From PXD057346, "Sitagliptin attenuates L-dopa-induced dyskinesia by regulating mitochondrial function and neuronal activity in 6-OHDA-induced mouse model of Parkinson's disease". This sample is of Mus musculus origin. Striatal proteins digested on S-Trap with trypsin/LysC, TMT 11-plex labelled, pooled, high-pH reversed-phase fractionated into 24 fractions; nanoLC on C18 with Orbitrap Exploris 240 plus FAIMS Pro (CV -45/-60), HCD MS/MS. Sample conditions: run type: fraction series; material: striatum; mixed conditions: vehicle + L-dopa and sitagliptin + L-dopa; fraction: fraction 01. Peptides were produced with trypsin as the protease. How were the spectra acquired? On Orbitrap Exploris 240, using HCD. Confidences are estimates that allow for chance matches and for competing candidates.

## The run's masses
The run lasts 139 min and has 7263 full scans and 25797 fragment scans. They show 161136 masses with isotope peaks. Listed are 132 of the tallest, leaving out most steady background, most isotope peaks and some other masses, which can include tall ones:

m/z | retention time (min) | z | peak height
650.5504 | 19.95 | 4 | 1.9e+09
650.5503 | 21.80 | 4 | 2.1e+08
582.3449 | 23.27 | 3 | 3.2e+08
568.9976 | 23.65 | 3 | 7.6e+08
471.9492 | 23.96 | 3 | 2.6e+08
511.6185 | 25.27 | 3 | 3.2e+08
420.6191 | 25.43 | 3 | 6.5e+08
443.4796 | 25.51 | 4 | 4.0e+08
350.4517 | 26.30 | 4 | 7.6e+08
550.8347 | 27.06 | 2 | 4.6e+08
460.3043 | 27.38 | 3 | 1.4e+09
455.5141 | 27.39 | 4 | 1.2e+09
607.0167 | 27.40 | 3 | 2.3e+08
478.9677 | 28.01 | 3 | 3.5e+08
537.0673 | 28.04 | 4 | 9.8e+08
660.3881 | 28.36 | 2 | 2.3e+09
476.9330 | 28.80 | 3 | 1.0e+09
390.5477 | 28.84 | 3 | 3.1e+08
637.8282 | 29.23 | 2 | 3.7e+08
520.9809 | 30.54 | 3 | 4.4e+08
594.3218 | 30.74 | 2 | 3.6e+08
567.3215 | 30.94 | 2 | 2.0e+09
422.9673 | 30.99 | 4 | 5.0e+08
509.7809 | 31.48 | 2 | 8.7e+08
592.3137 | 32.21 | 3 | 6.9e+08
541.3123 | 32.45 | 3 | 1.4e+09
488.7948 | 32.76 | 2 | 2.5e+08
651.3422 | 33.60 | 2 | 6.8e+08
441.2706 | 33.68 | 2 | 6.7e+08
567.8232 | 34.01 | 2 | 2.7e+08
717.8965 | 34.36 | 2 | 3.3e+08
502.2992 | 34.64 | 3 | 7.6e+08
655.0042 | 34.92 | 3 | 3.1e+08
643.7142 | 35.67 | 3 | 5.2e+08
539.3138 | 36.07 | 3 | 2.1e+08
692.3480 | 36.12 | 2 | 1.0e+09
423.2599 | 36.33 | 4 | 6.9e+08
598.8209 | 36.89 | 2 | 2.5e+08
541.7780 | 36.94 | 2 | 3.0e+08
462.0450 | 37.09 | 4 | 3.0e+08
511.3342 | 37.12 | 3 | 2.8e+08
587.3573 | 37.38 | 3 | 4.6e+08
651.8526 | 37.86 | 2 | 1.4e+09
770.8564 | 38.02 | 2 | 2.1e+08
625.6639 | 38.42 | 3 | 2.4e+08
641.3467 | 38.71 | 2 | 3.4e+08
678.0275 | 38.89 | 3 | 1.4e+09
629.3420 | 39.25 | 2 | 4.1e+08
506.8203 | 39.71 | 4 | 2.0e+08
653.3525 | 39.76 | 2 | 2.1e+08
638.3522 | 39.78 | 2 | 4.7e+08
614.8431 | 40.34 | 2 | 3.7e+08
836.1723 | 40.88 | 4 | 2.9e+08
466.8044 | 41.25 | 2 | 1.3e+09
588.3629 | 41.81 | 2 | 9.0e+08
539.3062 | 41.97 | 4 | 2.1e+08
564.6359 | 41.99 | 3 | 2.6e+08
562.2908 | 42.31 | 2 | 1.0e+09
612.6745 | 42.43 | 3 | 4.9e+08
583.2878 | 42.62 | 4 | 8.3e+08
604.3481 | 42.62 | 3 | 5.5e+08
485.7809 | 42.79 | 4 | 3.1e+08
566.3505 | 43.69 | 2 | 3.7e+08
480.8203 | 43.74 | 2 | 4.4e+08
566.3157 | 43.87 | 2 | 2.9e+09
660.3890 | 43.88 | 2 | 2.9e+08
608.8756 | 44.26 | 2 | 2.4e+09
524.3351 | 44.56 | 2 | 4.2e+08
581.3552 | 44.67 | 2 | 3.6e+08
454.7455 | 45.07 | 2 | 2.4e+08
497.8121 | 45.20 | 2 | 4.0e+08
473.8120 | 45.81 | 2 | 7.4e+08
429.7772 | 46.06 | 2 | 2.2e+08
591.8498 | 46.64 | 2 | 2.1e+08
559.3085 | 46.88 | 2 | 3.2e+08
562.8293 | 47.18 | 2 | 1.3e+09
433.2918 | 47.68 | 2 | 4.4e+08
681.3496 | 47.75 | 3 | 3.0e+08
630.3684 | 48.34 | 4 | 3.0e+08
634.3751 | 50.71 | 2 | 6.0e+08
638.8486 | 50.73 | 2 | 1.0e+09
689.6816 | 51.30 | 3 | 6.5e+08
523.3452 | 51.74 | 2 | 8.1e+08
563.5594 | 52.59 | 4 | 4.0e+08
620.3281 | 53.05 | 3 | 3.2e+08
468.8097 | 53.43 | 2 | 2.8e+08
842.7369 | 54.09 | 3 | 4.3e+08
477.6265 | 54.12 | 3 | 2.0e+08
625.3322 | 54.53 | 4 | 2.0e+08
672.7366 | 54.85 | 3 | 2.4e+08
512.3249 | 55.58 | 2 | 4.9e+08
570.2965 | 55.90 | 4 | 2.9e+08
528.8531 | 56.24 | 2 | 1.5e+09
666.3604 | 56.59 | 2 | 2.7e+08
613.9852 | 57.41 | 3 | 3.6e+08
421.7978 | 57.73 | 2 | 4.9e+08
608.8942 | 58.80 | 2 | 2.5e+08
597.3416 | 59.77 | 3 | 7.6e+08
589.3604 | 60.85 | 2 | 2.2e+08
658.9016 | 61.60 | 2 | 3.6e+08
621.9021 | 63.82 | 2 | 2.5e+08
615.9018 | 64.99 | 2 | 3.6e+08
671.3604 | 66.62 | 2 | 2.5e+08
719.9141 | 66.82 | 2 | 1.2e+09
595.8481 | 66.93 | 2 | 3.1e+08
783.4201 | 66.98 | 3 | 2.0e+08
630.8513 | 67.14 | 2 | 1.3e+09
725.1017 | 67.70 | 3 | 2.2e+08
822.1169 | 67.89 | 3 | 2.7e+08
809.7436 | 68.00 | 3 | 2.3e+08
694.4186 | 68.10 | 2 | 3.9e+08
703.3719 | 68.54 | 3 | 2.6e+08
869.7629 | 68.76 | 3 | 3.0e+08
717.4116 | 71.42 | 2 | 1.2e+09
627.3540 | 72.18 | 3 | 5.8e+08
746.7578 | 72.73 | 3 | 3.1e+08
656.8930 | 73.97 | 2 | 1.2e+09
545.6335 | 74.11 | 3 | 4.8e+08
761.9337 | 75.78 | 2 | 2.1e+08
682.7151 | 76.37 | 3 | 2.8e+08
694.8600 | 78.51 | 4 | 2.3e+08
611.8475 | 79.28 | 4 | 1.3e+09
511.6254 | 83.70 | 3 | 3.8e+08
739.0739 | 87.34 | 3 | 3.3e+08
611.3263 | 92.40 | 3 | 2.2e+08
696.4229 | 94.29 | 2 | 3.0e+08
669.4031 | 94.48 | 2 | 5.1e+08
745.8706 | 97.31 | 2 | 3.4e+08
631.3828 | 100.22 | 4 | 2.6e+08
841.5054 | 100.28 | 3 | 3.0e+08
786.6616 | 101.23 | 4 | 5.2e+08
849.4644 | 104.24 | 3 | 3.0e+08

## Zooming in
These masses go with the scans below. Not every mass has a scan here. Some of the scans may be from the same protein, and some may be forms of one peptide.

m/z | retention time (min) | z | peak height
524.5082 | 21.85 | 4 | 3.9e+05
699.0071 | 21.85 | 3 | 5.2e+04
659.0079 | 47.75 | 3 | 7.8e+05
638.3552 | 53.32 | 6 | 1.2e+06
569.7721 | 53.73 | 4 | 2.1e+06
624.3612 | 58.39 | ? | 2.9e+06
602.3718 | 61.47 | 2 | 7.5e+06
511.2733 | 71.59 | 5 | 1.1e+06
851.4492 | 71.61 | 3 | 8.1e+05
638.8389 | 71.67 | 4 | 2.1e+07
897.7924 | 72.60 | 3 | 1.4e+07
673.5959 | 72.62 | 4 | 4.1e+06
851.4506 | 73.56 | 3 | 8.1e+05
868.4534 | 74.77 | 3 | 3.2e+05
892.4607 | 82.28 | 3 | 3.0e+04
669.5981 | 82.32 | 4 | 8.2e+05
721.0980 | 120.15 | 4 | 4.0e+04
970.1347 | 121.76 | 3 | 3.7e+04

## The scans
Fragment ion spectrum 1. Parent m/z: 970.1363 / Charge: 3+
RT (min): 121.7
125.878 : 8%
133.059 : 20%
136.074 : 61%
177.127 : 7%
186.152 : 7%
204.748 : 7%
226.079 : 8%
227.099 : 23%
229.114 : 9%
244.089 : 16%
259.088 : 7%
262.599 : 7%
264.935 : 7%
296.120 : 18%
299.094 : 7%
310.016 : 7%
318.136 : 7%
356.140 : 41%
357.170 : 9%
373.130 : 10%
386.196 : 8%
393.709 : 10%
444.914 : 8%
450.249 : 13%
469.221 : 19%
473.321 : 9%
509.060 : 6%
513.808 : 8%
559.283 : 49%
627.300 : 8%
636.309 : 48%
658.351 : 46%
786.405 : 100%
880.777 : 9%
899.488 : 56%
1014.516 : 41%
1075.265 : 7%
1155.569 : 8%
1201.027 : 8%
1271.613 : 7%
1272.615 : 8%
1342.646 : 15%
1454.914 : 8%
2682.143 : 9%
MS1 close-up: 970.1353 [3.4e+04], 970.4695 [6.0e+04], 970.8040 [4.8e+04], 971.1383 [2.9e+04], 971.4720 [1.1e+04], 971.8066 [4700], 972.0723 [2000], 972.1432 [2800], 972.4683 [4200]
Candidate sequences:
#1 [+229.1629]-DVDVQIDQEAYLPEEIAGGVEIYN | 90%
Protein: V-type proton ATPase subunit E 1 (Atp6v1e1, P50518)
Ion assignments:
- y(1), 133.059
- Imm-Y, 136.074
- internal PE, 227.099
- internal ID, 229.114
- internal DQ, 244.089
- internal EE, 259.088
- y(2), 296.120
- internal PEE, 356.140
- internal QID, 357.170
- internal DQE, 373.130
- internal LPEE, 469.221
- b(3), 559.283
- b(4), 658.351
- b(5), 786.405
- b(6), 899.488
- b(7), 1014.516
- b(9), 1271.613
- b(9) isotope, 1272.615
- b(10), 1342.646

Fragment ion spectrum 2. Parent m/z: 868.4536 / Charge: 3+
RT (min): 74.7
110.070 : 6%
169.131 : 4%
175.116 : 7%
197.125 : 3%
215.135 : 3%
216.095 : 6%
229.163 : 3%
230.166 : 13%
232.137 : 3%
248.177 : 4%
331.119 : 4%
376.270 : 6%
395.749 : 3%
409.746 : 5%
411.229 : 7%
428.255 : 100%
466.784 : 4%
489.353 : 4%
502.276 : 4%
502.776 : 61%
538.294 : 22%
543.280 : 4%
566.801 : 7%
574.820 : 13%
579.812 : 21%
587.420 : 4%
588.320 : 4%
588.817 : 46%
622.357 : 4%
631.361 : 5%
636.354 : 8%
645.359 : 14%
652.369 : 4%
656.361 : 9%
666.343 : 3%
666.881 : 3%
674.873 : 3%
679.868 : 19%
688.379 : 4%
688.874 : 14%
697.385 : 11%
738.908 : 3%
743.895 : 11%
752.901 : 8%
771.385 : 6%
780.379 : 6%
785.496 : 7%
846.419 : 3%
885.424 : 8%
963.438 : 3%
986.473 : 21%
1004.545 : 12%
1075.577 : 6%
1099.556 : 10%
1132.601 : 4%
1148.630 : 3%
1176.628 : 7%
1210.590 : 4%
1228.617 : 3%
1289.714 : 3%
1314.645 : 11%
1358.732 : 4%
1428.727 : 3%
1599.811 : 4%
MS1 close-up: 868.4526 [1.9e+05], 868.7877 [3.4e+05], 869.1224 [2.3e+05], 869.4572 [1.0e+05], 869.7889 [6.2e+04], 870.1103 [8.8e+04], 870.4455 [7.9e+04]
Candidate sequences:
#1 [+229.1629]-K[+229.1629]AC[+57.0215]ADATLSQITNN[+0.9840]IDPVGR | 95%
Protein: Guanine nucleotide-binding protein G(I)/G(S)/G(T) subunit beta-1 (Gnb1, P62874)
Ion assignments:
- internal PV-CO, 169.131
- y(1), 175.116
- internal PV, 197.125
- internal TL, 215.135
- internal SQ, 216.095
- cleaved tag, 230.166
- y(2), 232.137
- internal TNN[+0.9840], 331.119
- b(3)++, 409.746
- y(4)-NH3, 411.229
- y(4), 428.255
- b(5)++, 502.776
- b(6)++, 538.294
- y(5), 543.280
- b(7)-H2O++, 579.812
- b(1), 587.420
- b(7)++, 588.817
- b(8)-H2O++, 636.354
- b(8)++, 645.359
- y(6), 656.361
- b(9)-H2O++, 679.868
- b(9)++, 688.874
- b(10)-H2O++, 743.895
- b(10)++, 752.901
- y(7), 771.385
- y(8), 885.424
- y(9), 986.473
- b(5), 1004.545
- b(6), 1075.577
- y(10), 1099.556
- a(7), 1148.630
- b(7), 1176.628
- y(11)-NH3, 1210.590
- b(8), 1289.714
- y(12), 1314.645
- b(9)-H2O, 1358.732
- y(15), 1599.811

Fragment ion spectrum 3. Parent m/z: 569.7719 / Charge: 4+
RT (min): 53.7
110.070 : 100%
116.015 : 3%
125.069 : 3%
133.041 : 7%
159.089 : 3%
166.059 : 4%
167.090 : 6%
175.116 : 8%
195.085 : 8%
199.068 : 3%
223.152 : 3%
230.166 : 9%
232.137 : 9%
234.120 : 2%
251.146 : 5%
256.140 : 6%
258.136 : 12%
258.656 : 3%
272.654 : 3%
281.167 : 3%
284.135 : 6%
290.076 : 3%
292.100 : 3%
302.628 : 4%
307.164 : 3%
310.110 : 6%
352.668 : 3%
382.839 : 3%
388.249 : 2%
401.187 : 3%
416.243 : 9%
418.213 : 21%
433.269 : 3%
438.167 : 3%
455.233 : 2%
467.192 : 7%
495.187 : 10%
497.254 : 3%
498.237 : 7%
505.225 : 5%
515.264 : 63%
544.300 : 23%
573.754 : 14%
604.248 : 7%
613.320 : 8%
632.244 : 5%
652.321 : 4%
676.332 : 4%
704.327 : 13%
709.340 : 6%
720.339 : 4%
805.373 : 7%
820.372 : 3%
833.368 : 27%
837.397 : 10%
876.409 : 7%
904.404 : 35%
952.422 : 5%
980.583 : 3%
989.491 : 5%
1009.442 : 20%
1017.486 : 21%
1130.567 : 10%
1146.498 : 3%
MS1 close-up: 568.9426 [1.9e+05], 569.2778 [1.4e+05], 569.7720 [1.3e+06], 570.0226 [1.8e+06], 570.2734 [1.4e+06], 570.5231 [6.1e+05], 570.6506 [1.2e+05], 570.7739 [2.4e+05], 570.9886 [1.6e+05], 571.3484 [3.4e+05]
Candidate sequences:
#1 [+229.1629]-WQC[+57.0215]EALLHGDQGHPWGR | 99%
Protein: Integrin alpha-M (Itgam, P05555)
Ion assignments:
- Imm-H, 110.070
- Imm-C(cam), 133.041
- Imm-W, 159.089
- internal HG-CO, 167.090
- y(1), 175.116
- internal HG, 195.085
- internal LH-CO, 223.152
- cleaved tag, 230.166
- y(2), 232.137
- internal LH, 251.146
- internal PW-CO, 256.140
- y(4)++, 258.136
- internal PW, 284.135
- internal C[+57.0215]E, 290.076
- internal HGD, 310.110
- y(10)+++, 382.839
- a(1), 388.249
- y(3)-NH3, 401.187
- b(1), 416.243
- y(3), 418.213
- internal HGDQ, 438.167
- y(4)-H2O, 497.254
- y(4)-NH3, 498.237
- y(9)++, 505.225
- y(4), 515.264
- b(2), 544.300
- y(10)++, 573.754
- y(5), 652.321
- a(3), 676.332
- b(3), 704.327
- y(6), 709.340
- b(10)++, 720.339
- a(4), 805.373
- y(7)-NH3, 820.372
- b(4), 833.368
- y(7), 837.397
- a(5), 876.409
- b(5), 904.404
- y(8), 952.422
- a(6), 989.491
- y(9), 1009.442
- b(6), 1017.486
- b(7), 1130.567
- y(10), 1146.498

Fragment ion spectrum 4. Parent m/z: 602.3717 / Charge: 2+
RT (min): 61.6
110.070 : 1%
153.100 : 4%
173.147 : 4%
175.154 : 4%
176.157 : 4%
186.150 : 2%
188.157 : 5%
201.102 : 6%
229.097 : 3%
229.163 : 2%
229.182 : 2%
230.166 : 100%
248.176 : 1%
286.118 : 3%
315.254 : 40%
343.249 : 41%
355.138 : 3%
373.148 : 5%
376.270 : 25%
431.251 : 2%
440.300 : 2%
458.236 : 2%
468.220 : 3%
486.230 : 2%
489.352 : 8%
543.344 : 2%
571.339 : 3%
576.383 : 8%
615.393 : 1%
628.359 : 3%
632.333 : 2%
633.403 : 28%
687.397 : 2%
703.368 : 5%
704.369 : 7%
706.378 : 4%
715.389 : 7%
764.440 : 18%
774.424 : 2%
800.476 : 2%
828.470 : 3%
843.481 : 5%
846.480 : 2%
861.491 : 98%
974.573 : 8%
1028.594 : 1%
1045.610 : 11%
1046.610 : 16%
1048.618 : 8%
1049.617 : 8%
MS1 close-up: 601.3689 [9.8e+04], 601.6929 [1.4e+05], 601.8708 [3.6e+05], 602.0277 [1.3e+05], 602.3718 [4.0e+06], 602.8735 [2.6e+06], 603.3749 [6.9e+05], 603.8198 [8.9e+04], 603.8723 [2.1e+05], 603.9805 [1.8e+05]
Candidate sequences:
#1 [+229.1629]-LPMGSIK[+229.1629] | 99%
Protein: Ubiquitin domain-containing protein UBFD1 (Ubfd1, Q78JW9)
Ion assignments:
- internal PM-CO, 201.102
- internal PM, 229.097
- cleaved tag, 230.166
- internal PMG, 286.118
- a(1), 315.254
- b(1), 343.249
- internal PMGS, 373.148
- y(1), 376.270
- y(6)++, 431.251
- b(2), 440.300
- internal PMGSI, 486.230
- y(2), 489.352
- a(3), 543.344
- b(3), 571.339
- y(3), 576.383
- y(4)-H2O, 615.393
- b(4), 628.359
- y(4), 633.403
- a(5), 687.397
- b(5), 715.389
- y(5), 764.440
- a(6), 800.476
- b(6), 828.470
- y(6)-H2O, 843.481
- y(6), 861.491

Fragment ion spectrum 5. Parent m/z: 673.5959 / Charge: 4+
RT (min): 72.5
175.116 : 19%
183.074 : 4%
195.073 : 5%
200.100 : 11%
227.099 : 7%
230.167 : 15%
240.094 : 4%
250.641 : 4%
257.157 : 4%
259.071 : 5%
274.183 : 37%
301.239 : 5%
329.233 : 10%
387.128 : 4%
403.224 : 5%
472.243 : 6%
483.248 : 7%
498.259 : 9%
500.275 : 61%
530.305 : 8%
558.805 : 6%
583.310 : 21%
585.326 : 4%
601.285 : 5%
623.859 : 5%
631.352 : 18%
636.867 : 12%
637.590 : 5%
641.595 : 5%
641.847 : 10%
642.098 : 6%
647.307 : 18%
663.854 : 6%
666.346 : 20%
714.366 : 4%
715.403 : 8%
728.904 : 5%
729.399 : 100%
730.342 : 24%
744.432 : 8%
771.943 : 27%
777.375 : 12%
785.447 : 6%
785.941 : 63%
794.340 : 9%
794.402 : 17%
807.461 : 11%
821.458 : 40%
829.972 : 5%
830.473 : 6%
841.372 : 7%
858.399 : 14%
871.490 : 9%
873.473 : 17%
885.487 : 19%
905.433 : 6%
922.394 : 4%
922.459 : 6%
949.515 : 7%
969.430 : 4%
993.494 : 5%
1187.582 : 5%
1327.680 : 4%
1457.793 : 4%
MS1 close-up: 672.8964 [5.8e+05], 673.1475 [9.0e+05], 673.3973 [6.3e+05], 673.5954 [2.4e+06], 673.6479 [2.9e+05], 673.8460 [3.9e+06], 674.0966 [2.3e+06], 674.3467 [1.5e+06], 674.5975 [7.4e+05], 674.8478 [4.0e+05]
Candidate sequences:
#1 [+229.1629]-VSNTLESRLDLIAQQM[+15.9949]M[+15.9949]PEVR | 99%
Protein: V-type proton ATPase subunit E 1 (Atp6v1e1, P50518)
Ion assignments:
- y(1), 175.116
- internal AQ, 200.100
- internal PE, 227.099
- cleaved tag, 230.167
- y(4)++, 250.641
- y(2)-NH3, 257.157
- y(2), 274.183
- a(1), 301.239
- b(1), 329.233
- y(3), 403.224
- internal SRLD, 472.243
- y(4)-NH3, 483.248
- y(4), 500.275
- b(3), 530.305
- b(8)++, 558.805
- y(5)-CH4SO, 583.310
- b(4), 631.352
- y(5), 647.307
- b(10)-H2O++, 663.854
- b(11)++, 729.399
- y(6)-CH4SO, 730.342
- b(5), 744.432
- b(12)++, 785.941
- y(6), 794.340
- b(13)++, 821.458
- y(7)-CH4SO, 858.399
- b(6), 873.473
- b(14)++, 885.487
- y(7), 922.394
- b(15)++, 949.515
- b(10)-NH3, 1327.680
- b(11), 1457.793

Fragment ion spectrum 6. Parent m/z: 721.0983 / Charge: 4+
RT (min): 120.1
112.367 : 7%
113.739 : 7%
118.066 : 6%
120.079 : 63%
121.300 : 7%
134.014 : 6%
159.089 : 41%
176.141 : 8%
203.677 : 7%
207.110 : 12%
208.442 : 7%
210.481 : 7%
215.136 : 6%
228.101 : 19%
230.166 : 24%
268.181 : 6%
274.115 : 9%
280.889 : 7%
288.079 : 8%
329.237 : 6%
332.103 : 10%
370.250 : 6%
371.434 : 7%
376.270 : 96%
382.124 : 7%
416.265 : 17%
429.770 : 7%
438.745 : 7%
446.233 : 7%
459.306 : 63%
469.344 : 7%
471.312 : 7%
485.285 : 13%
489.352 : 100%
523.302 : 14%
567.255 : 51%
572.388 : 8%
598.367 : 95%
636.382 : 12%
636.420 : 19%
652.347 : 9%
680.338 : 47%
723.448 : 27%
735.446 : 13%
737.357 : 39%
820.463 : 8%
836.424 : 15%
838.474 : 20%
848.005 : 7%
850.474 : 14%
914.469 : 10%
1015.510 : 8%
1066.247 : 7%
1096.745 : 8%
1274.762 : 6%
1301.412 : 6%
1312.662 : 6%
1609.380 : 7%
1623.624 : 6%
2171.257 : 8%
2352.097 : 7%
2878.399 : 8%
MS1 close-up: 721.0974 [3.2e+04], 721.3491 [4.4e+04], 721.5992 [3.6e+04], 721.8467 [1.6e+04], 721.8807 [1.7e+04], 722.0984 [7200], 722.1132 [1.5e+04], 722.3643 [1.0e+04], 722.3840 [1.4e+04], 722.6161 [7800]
Candidate sequences:
#1 [+229.1629]-VSC[+47.9847]LGVTDDGM[+15.9949]AVATGSWDSFLK[+229.1629] | 75%
#2 [+229.1629]-VSC[+47.9847]LGVTDDGMAVATGSW[+15.9949]DSFLK[+229.1629] | 15%
The site of the modification is ambiguous.
Protein: Guanine nucleotide-binding protein G(I)/G(S)/G(T) subunit beta-1 (Gnb1, P62874) (or a close relative)
Ion assignments, taking the likeliest candidate:
- Imm-F, 120.079
- Imm-W, 159.089
- cleaved tag, 230.166
- internal SW, 274.115
- internal DDG, 288.079
- b(1), 329.237
- internal TDD, 332.103
- y(1), 376.270
- b(2), 416.265
- y(2), 489.352
- b(3), 567.255
- y(3), 636.420
- a(4), 652.347
- b(4), 680.338
- y(4), 723.448
- b(5), 737.357
- y(5)-H2O, 820.463
- b(6), 836.424
- y(5), 838.474

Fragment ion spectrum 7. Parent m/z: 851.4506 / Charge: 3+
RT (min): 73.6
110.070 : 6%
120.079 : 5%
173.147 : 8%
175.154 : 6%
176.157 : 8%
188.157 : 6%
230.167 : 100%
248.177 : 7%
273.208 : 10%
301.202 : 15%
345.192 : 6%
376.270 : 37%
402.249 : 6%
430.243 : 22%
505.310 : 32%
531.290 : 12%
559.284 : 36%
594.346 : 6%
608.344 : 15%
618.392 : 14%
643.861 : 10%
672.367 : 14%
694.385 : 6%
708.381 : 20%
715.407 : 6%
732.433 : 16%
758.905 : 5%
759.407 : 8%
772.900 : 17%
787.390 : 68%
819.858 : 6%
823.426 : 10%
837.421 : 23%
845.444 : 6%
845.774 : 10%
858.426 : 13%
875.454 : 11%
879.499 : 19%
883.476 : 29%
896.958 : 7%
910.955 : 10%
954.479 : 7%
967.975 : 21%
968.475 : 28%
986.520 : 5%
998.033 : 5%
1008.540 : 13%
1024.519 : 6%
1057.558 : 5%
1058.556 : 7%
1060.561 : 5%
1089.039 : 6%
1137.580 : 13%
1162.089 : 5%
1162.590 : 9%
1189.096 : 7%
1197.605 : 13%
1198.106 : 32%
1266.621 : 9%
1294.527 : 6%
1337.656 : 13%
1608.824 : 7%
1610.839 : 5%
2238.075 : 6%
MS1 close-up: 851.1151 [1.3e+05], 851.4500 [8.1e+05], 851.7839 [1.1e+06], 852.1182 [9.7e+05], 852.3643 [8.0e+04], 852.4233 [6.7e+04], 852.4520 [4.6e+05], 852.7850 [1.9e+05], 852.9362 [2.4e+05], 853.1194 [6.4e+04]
Candidate sequences:
#1 [+229.1629]-AEEIDAK[+229.1629]AEEEFNIEK[+229.1629] | 99%
Protein: V-type proton ATPase subunit E 1 (Atp6v1e1, P50518) (or a close relative)
Ion assignments:
- Imm-F, 120.079
- cleaved tag, 230.167
- a(1), 273.208
- b(1), 301.202
- y(1), 376.270
- a(2), 402.249
- b(2), 430.243
- y(2), 505.310
- a(3), 531.290
- b(3), 559.284
- b(7)++, 608.344
- y(3), 618.392
- b(8)++, 643.861
- b(4), 672.367
- b(9)++, 708.381
- y(4)-NH3, 715.407
- y(4), 732.433
- b(10)++, 772.900
- b(5), 787.390
- b(11)++, 837.421
- p-H2O+++, 845.444
- p-NH3+++, 845.774
- b(6), 858.426
- y(5), 879.499
- y(11)++, 883.476
- b(12)++, 910.955
- b(13)++, 967.975
- b(13)++ isotope, 968.475
- y(6), 1008.540
- b(14)++, 1024.519
- b(15)++, 1089.039
- y(7), 1137.580
- y(8), 1266.621
- y(9), 1337.656

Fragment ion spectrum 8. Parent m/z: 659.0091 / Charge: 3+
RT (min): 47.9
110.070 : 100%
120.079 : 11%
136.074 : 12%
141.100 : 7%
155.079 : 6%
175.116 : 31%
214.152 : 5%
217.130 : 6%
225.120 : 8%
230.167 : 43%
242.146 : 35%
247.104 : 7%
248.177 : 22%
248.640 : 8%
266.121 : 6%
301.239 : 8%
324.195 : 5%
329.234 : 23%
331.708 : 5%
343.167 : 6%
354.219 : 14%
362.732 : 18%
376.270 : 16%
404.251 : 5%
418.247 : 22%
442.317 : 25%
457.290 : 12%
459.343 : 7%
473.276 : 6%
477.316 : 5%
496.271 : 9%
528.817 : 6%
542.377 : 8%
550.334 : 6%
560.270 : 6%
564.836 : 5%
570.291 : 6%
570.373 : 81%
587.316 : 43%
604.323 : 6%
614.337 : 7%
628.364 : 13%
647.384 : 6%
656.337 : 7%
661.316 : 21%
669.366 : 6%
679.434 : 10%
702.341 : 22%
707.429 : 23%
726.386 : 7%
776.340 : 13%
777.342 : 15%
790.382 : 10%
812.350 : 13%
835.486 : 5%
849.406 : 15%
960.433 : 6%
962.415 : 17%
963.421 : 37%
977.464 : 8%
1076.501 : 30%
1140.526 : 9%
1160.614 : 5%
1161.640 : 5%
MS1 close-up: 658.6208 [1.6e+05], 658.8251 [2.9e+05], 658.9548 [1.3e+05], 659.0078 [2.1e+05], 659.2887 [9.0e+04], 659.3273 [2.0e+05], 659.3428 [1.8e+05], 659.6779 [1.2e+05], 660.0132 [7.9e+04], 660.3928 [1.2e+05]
Candidate sequences:
#1 [+229.1629]-VIQHQYQFN[+0.9840]NLGQR | 99%
Protein: Integrin alpha-M (Itgam, P05555)
Ion assignments:
- Imm-H, 110.070
- Imm-F, 120.079
- Imm-Y, 136.074
- y(1), 175.116
- internal IQ-CO, 214.152
- cleaved tag, 230.167
- internal IQ, 242.146
- internal QH, 266.121
- a(1), 301.239
- b(1), 329.234
- y(3)-NH3, 343.167
- b(4)++, 354.219
- b(5)++, 418.247
- b(2), 442.317
- y(4), 473.276
- a(3), 542.377
- y(5)-NH3, 570.291
- b(3), 570.373
- y(5), 587.316
- a(4), 679.434
- y(6), 702.341
- b(4), 707.429
- b(5), 835.486
- y(7), 849.406
- y(8)-NH3, 960.433
- y(8), 977.464
- y(9), 1140.526

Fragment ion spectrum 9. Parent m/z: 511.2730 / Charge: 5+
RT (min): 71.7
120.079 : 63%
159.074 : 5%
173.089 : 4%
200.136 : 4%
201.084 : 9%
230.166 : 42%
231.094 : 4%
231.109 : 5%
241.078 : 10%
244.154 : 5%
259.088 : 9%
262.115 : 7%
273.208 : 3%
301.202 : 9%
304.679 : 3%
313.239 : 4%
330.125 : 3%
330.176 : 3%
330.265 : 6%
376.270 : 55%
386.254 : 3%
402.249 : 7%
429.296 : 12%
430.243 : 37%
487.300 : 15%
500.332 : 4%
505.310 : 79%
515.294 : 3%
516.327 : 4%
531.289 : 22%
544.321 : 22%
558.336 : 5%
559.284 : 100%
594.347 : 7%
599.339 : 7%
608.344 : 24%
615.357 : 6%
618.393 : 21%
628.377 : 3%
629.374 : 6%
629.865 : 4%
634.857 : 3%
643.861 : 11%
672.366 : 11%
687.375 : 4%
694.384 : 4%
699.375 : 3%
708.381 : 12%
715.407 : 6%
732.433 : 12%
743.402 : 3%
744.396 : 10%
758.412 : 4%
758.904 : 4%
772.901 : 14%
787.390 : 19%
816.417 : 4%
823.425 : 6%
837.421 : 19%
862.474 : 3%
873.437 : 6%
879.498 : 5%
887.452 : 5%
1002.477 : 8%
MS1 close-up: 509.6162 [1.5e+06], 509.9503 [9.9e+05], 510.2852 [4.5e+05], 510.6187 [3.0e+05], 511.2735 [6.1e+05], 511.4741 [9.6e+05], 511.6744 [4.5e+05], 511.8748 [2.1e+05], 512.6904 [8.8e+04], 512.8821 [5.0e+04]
Same neutral mass as scan 7, in a different charge state, but 2 min earlier. The peaks in common include that scan's b(9)++, b(10)++, b(11)++, y(1), y(2), y(3), y(4) and y(5).
Candidate sequences:
#1 [+229.1629]-AEEIDAK[+229.1629]AEEEFNIEK[+229.1629] | 99%
Protein: V-type proton ATPase subunit E 1 (Atp6v1e1, P50518) (or a close relative)
Ion assignments:
- Imm-F, 120.079
- internal AE-CO, 173.089
- internal AE, 201.084
- cleaved tag, 230.166
- internal EE-CO, 231.094
- internal EE-H2O, 241.078
- y(2)-H2O++, 244.154
- internal EE, 259.088
- internal FN, 262.115
- a(1), 273.208
- b(1), 301.202
- internal AEE, 330.125
- y(1), 376.270
- a(2), 402.249
- internal AK[+229.1629], 429.296
- b(2), 430.243
- y(2)-H2O, 487.300
- internal AK[+229.1629]A, 500.332
- y(2), 505.310
- a(3), 531.289
- internal DAK[+229.1629], 544.321
- internal K[+229.1629]AE, 558.336
- b(3), 559.284
- b(7)-H2O++, 599.339
- b(7)++, 608.344
- internal DAK[+229.1629]A, 615.357
- y(3), 618.393
- internal AK[+229.1629]AE, 629.374
- b(8)-H2O++, 634.857
- b(8)++, 643.861
- b(4), 672.366
- internal K[+229.1629]AEE, 687.375
- b(9)-H2O++, 699.375
- b(9)++, 708.381
- y(4)-NH3, 715.407
- y(4), 732.433
- b(10)++, 772.901
- b(5), 787.390
- b(11)++, 837.421
- y(5)-NH3, 862.474
- y(5), 879.498

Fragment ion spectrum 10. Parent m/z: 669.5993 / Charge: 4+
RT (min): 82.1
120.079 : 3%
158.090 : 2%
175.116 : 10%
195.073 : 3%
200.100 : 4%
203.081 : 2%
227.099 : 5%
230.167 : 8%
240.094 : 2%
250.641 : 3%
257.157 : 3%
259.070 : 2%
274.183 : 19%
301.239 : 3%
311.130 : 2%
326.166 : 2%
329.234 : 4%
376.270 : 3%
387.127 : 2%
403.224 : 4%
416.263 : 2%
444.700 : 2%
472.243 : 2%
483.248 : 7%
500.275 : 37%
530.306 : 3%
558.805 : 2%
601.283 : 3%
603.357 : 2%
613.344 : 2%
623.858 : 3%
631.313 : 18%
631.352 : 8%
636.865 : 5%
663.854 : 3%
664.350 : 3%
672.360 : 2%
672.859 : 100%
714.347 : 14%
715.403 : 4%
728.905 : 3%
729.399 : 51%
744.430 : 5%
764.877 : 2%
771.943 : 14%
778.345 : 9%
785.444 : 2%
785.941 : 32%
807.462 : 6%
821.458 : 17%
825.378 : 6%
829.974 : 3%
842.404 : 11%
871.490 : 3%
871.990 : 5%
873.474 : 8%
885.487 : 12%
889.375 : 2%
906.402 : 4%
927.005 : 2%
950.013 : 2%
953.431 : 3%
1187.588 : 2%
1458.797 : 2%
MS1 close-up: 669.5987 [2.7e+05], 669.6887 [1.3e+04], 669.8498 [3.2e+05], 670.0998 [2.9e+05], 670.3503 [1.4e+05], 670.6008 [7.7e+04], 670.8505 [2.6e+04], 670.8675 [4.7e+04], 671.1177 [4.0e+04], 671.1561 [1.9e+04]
Relative to scan 5, the neutral mass is about 15.99 Da lighter. The peaks in common include that scan's b(12)++, b(13)++, b(14)++, y(1), y(2), y(3), y(4) and y(4)++. Moved by the same mass: that scan's y(5) to 631.313, y(6) to 778.345, y(7) to 906.402.
Candidate sequences:
#1 [+229.1629]-VSNTLESRLDLIAQQM[+15.9949]MPEVR | 95%
Protein: V-type proton ATPase subunit E 1 (Atp6v1e1, P50518)
Ion assignments:
- y(1)-NH3, 158.090
- y(1), 175.116
- internal AQ, 200.100
- internal PE, 227.099
- cleaved tag, 230.167
- y(4)++, 250.641
- y(2)-NH3, 257.157
- y(2), 274.183
- a(1), 301.239
- internal PEV, 326.166
- b(1), 329.234
- y(3), 403.224
- b(2), 416.263
- y(7)-H2O++, 444.700
- internal SRLD, 472.243
- y(4)-NH3, 483.248
- y(4), 500.275
- b(3), 530.306
- b(8)++, 558.805
- y(10)-NH3++, 601.283
- a(4), 603.357
- b(4)-H2O, 613.344
- y(5), 631.313
- b(4), 631.352
- b(10)-H2O++, 663.854
- b(10)-NH3++, 664.350
- b(10)++, 672.859
- y(6)-CH4SO, 714.347
- b(11)++, 729.399
- b(5), 744.430
- y(6), 778.345
- b(12)++, 785.941
- b(13)++, 821.458
- y(7)-CH4SO, 842.404
- b(6), 873.474
- b(14)++, 885.487
- y(7)-NH3, 889.375
- y(7), 906.402

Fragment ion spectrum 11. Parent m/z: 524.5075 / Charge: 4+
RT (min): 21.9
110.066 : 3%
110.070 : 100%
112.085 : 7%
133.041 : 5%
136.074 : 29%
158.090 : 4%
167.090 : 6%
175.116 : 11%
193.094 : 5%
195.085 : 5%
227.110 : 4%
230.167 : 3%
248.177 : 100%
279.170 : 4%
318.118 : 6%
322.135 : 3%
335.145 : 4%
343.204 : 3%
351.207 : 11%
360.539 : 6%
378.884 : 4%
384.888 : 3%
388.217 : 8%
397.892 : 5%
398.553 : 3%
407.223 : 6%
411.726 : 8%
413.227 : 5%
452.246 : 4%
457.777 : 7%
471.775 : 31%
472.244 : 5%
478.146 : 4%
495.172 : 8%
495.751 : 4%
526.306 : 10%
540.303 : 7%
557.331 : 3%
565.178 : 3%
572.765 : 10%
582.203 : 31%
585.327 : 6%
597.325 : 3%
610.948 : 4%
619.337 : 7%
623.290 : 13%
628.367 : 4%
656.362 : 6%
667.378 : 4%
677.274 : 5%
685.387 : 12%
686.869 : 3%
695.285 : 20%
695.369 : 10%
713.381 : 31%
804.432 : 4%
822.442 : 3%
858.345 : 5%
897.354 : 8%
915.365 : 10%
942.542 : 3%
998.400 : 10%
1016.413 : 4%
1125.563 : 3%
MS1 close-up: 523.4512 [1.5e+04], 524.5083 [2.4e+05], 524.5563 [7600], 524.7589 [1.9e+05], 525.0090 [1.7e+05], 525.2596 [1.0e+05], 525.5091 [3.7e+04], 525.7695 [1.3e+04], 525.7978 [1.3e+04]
Candidate sequences:
#1 [+229.1629]-VSRELAGHTGYLSC[+57.0215]C[+57.0215]R | 99%
Protein: Guanine nucleotide-binding protein G(I)/G(S)/G(T) subunit beta-1 (Gnb1, P62874)
Ion assignments:
- Imm-H, 110.070
- Imm-R-NH3, 112.085
- Imm-C(cam), 133.041
- Imm-Y, 136.074
- y(1)-NH3, 158.090
- internal GH-CO, 167.090
- y(1), 175.116
- internal GH, 195.085
- cleaved tag, 230.167
- y(2)-NH3, 318.118
- internal TGY, 322.135
- y(2), 335.145
- b(4)++, 351.207
- b(8)+++, 360.539
- b(10)+++, 413.227
- b(7)++, 471.775
- y(3)-NH3, 478.146
- y(3), 495.172
- b(8)++, 540.303
- y(4)-NH3, 565.178
- y(4), 582.203
- b(10)++, 619.337
- y(5)-H2O, 677.274
- y(5), 695.285
- y(6), 858.345
- y(7)-H2O, 897.354
- y(7), 915.365
- b(7), 942.542
- y(8)-H2O, 998.400
- y(8), 1016.413

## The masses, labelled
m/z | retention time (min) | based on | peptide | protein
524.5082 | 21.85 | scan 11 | [+229.1629]-VSRELAGHTGYLSC[+57.0215]C[+57.0215]R | Gnb1
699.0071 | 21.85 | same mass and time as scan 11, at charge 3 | [+229.1629]-VSRELAGHTGYLSC[+57.0215]C[+57.0215]R | Gnb1
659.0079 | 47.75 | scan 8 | [+229.1629]-VIQHQYQFN[+0.9840]NLGQR | Itgam
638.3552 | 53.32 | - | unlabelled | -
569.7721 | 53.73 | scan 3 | [+229.1629]-WQC[+57.0215]EALLHGDQGHPWGR | Itgam
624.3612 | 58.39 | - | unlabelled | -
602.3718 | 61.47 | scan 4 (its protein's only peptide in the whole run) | [+229.1629]-LPMGSIK[+229.1629] | Ubfd1 (rests on one peptide)
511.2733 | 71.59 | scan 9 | [+229.1629]-AEEIDAK[+229.1629]AEEEFNIEK[+229.1629] | Atp6v1e1 (or a close relative)
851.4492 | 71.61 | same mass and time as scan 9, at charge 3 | [+229.1629]-AEEIDAK[+229.1629]AEEEFNIEK[+229.1629] | Atp6v1e1 (or a close relative)
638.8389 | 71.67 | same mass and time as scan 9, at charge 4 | [+229.1629]-AEEIDAK[+229.1629]AEEEFNIEK[+229.1629] | Atp6v1e1 (or a close relative)
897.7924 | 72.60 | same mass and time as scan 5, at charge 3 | [+229.1629]-VSNTLESRLDLIAQQM[+15.9949]M[+15.9949]PEVR | Atp6v1e1
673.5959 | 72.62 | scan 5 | [+229.1629]-VSNTLESRLDLIAQQM[+15.9949]M[+15.9949]PEVR | Atp6v1e1
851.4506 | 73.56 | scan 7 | [+229.1629]-AEEIDAK[+229.1629]AEEEFNIEK[+229.1629] | Atp6v1e1 (or a close relative)
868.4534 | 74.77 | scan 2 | [+229.1629]-K[+229.1629]AC[+57.0215]ADATLSQITNN[+0.9840]IDPVGR | Gnb1
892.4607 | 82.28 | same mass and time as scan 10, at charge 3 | [+229.1629]-VSNTLESRLDLIAQQM[+15.9949]MPEVR | Atp6v1e1
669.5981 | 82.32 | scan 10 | [+229.1629]-VSNTLESRLDLIAQQM[+15.9949]MPEVR | Atp6v1e1
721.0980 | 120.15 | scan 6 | [+229.1629]-VSC[+47.9847]LGVTDDGM[+15.9949]AVATGSWDSFLK[+229.1629] (site uncertain) | Gnb1 (or a close relative)
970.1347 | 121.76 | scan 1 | [+229.1629]-DVDVQIDQEAYLPEEIAGGVEIYN | Atp6v1e1

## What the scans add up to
- Scans 1, 5, 7, 9 and 10: 3 peptides of V-type proton ATPase subunit E 1 (Atp6v1e1, P50518). These scans cover residues 27-42, 162-185 and 192-212 of its 226 residues. 1 of the peptides could also come from a close relative.
- Scans 2, 6 and 11: 3 peptides of Guanine nucleotide-binding protein G(I)/G(S)/G(T) subunit beta-1 (Gnb1, P62874). These scans cover residues 23-42, 135-150 and 315-337 of its 340 residues. 1 of the peptides could also come from a close relative.
- Scans 3 and 8: 2 peptides of Integrin alpha-M (Itgam, P05555). These scans cover residues 503-519 and 951-964 of its 1153 residues.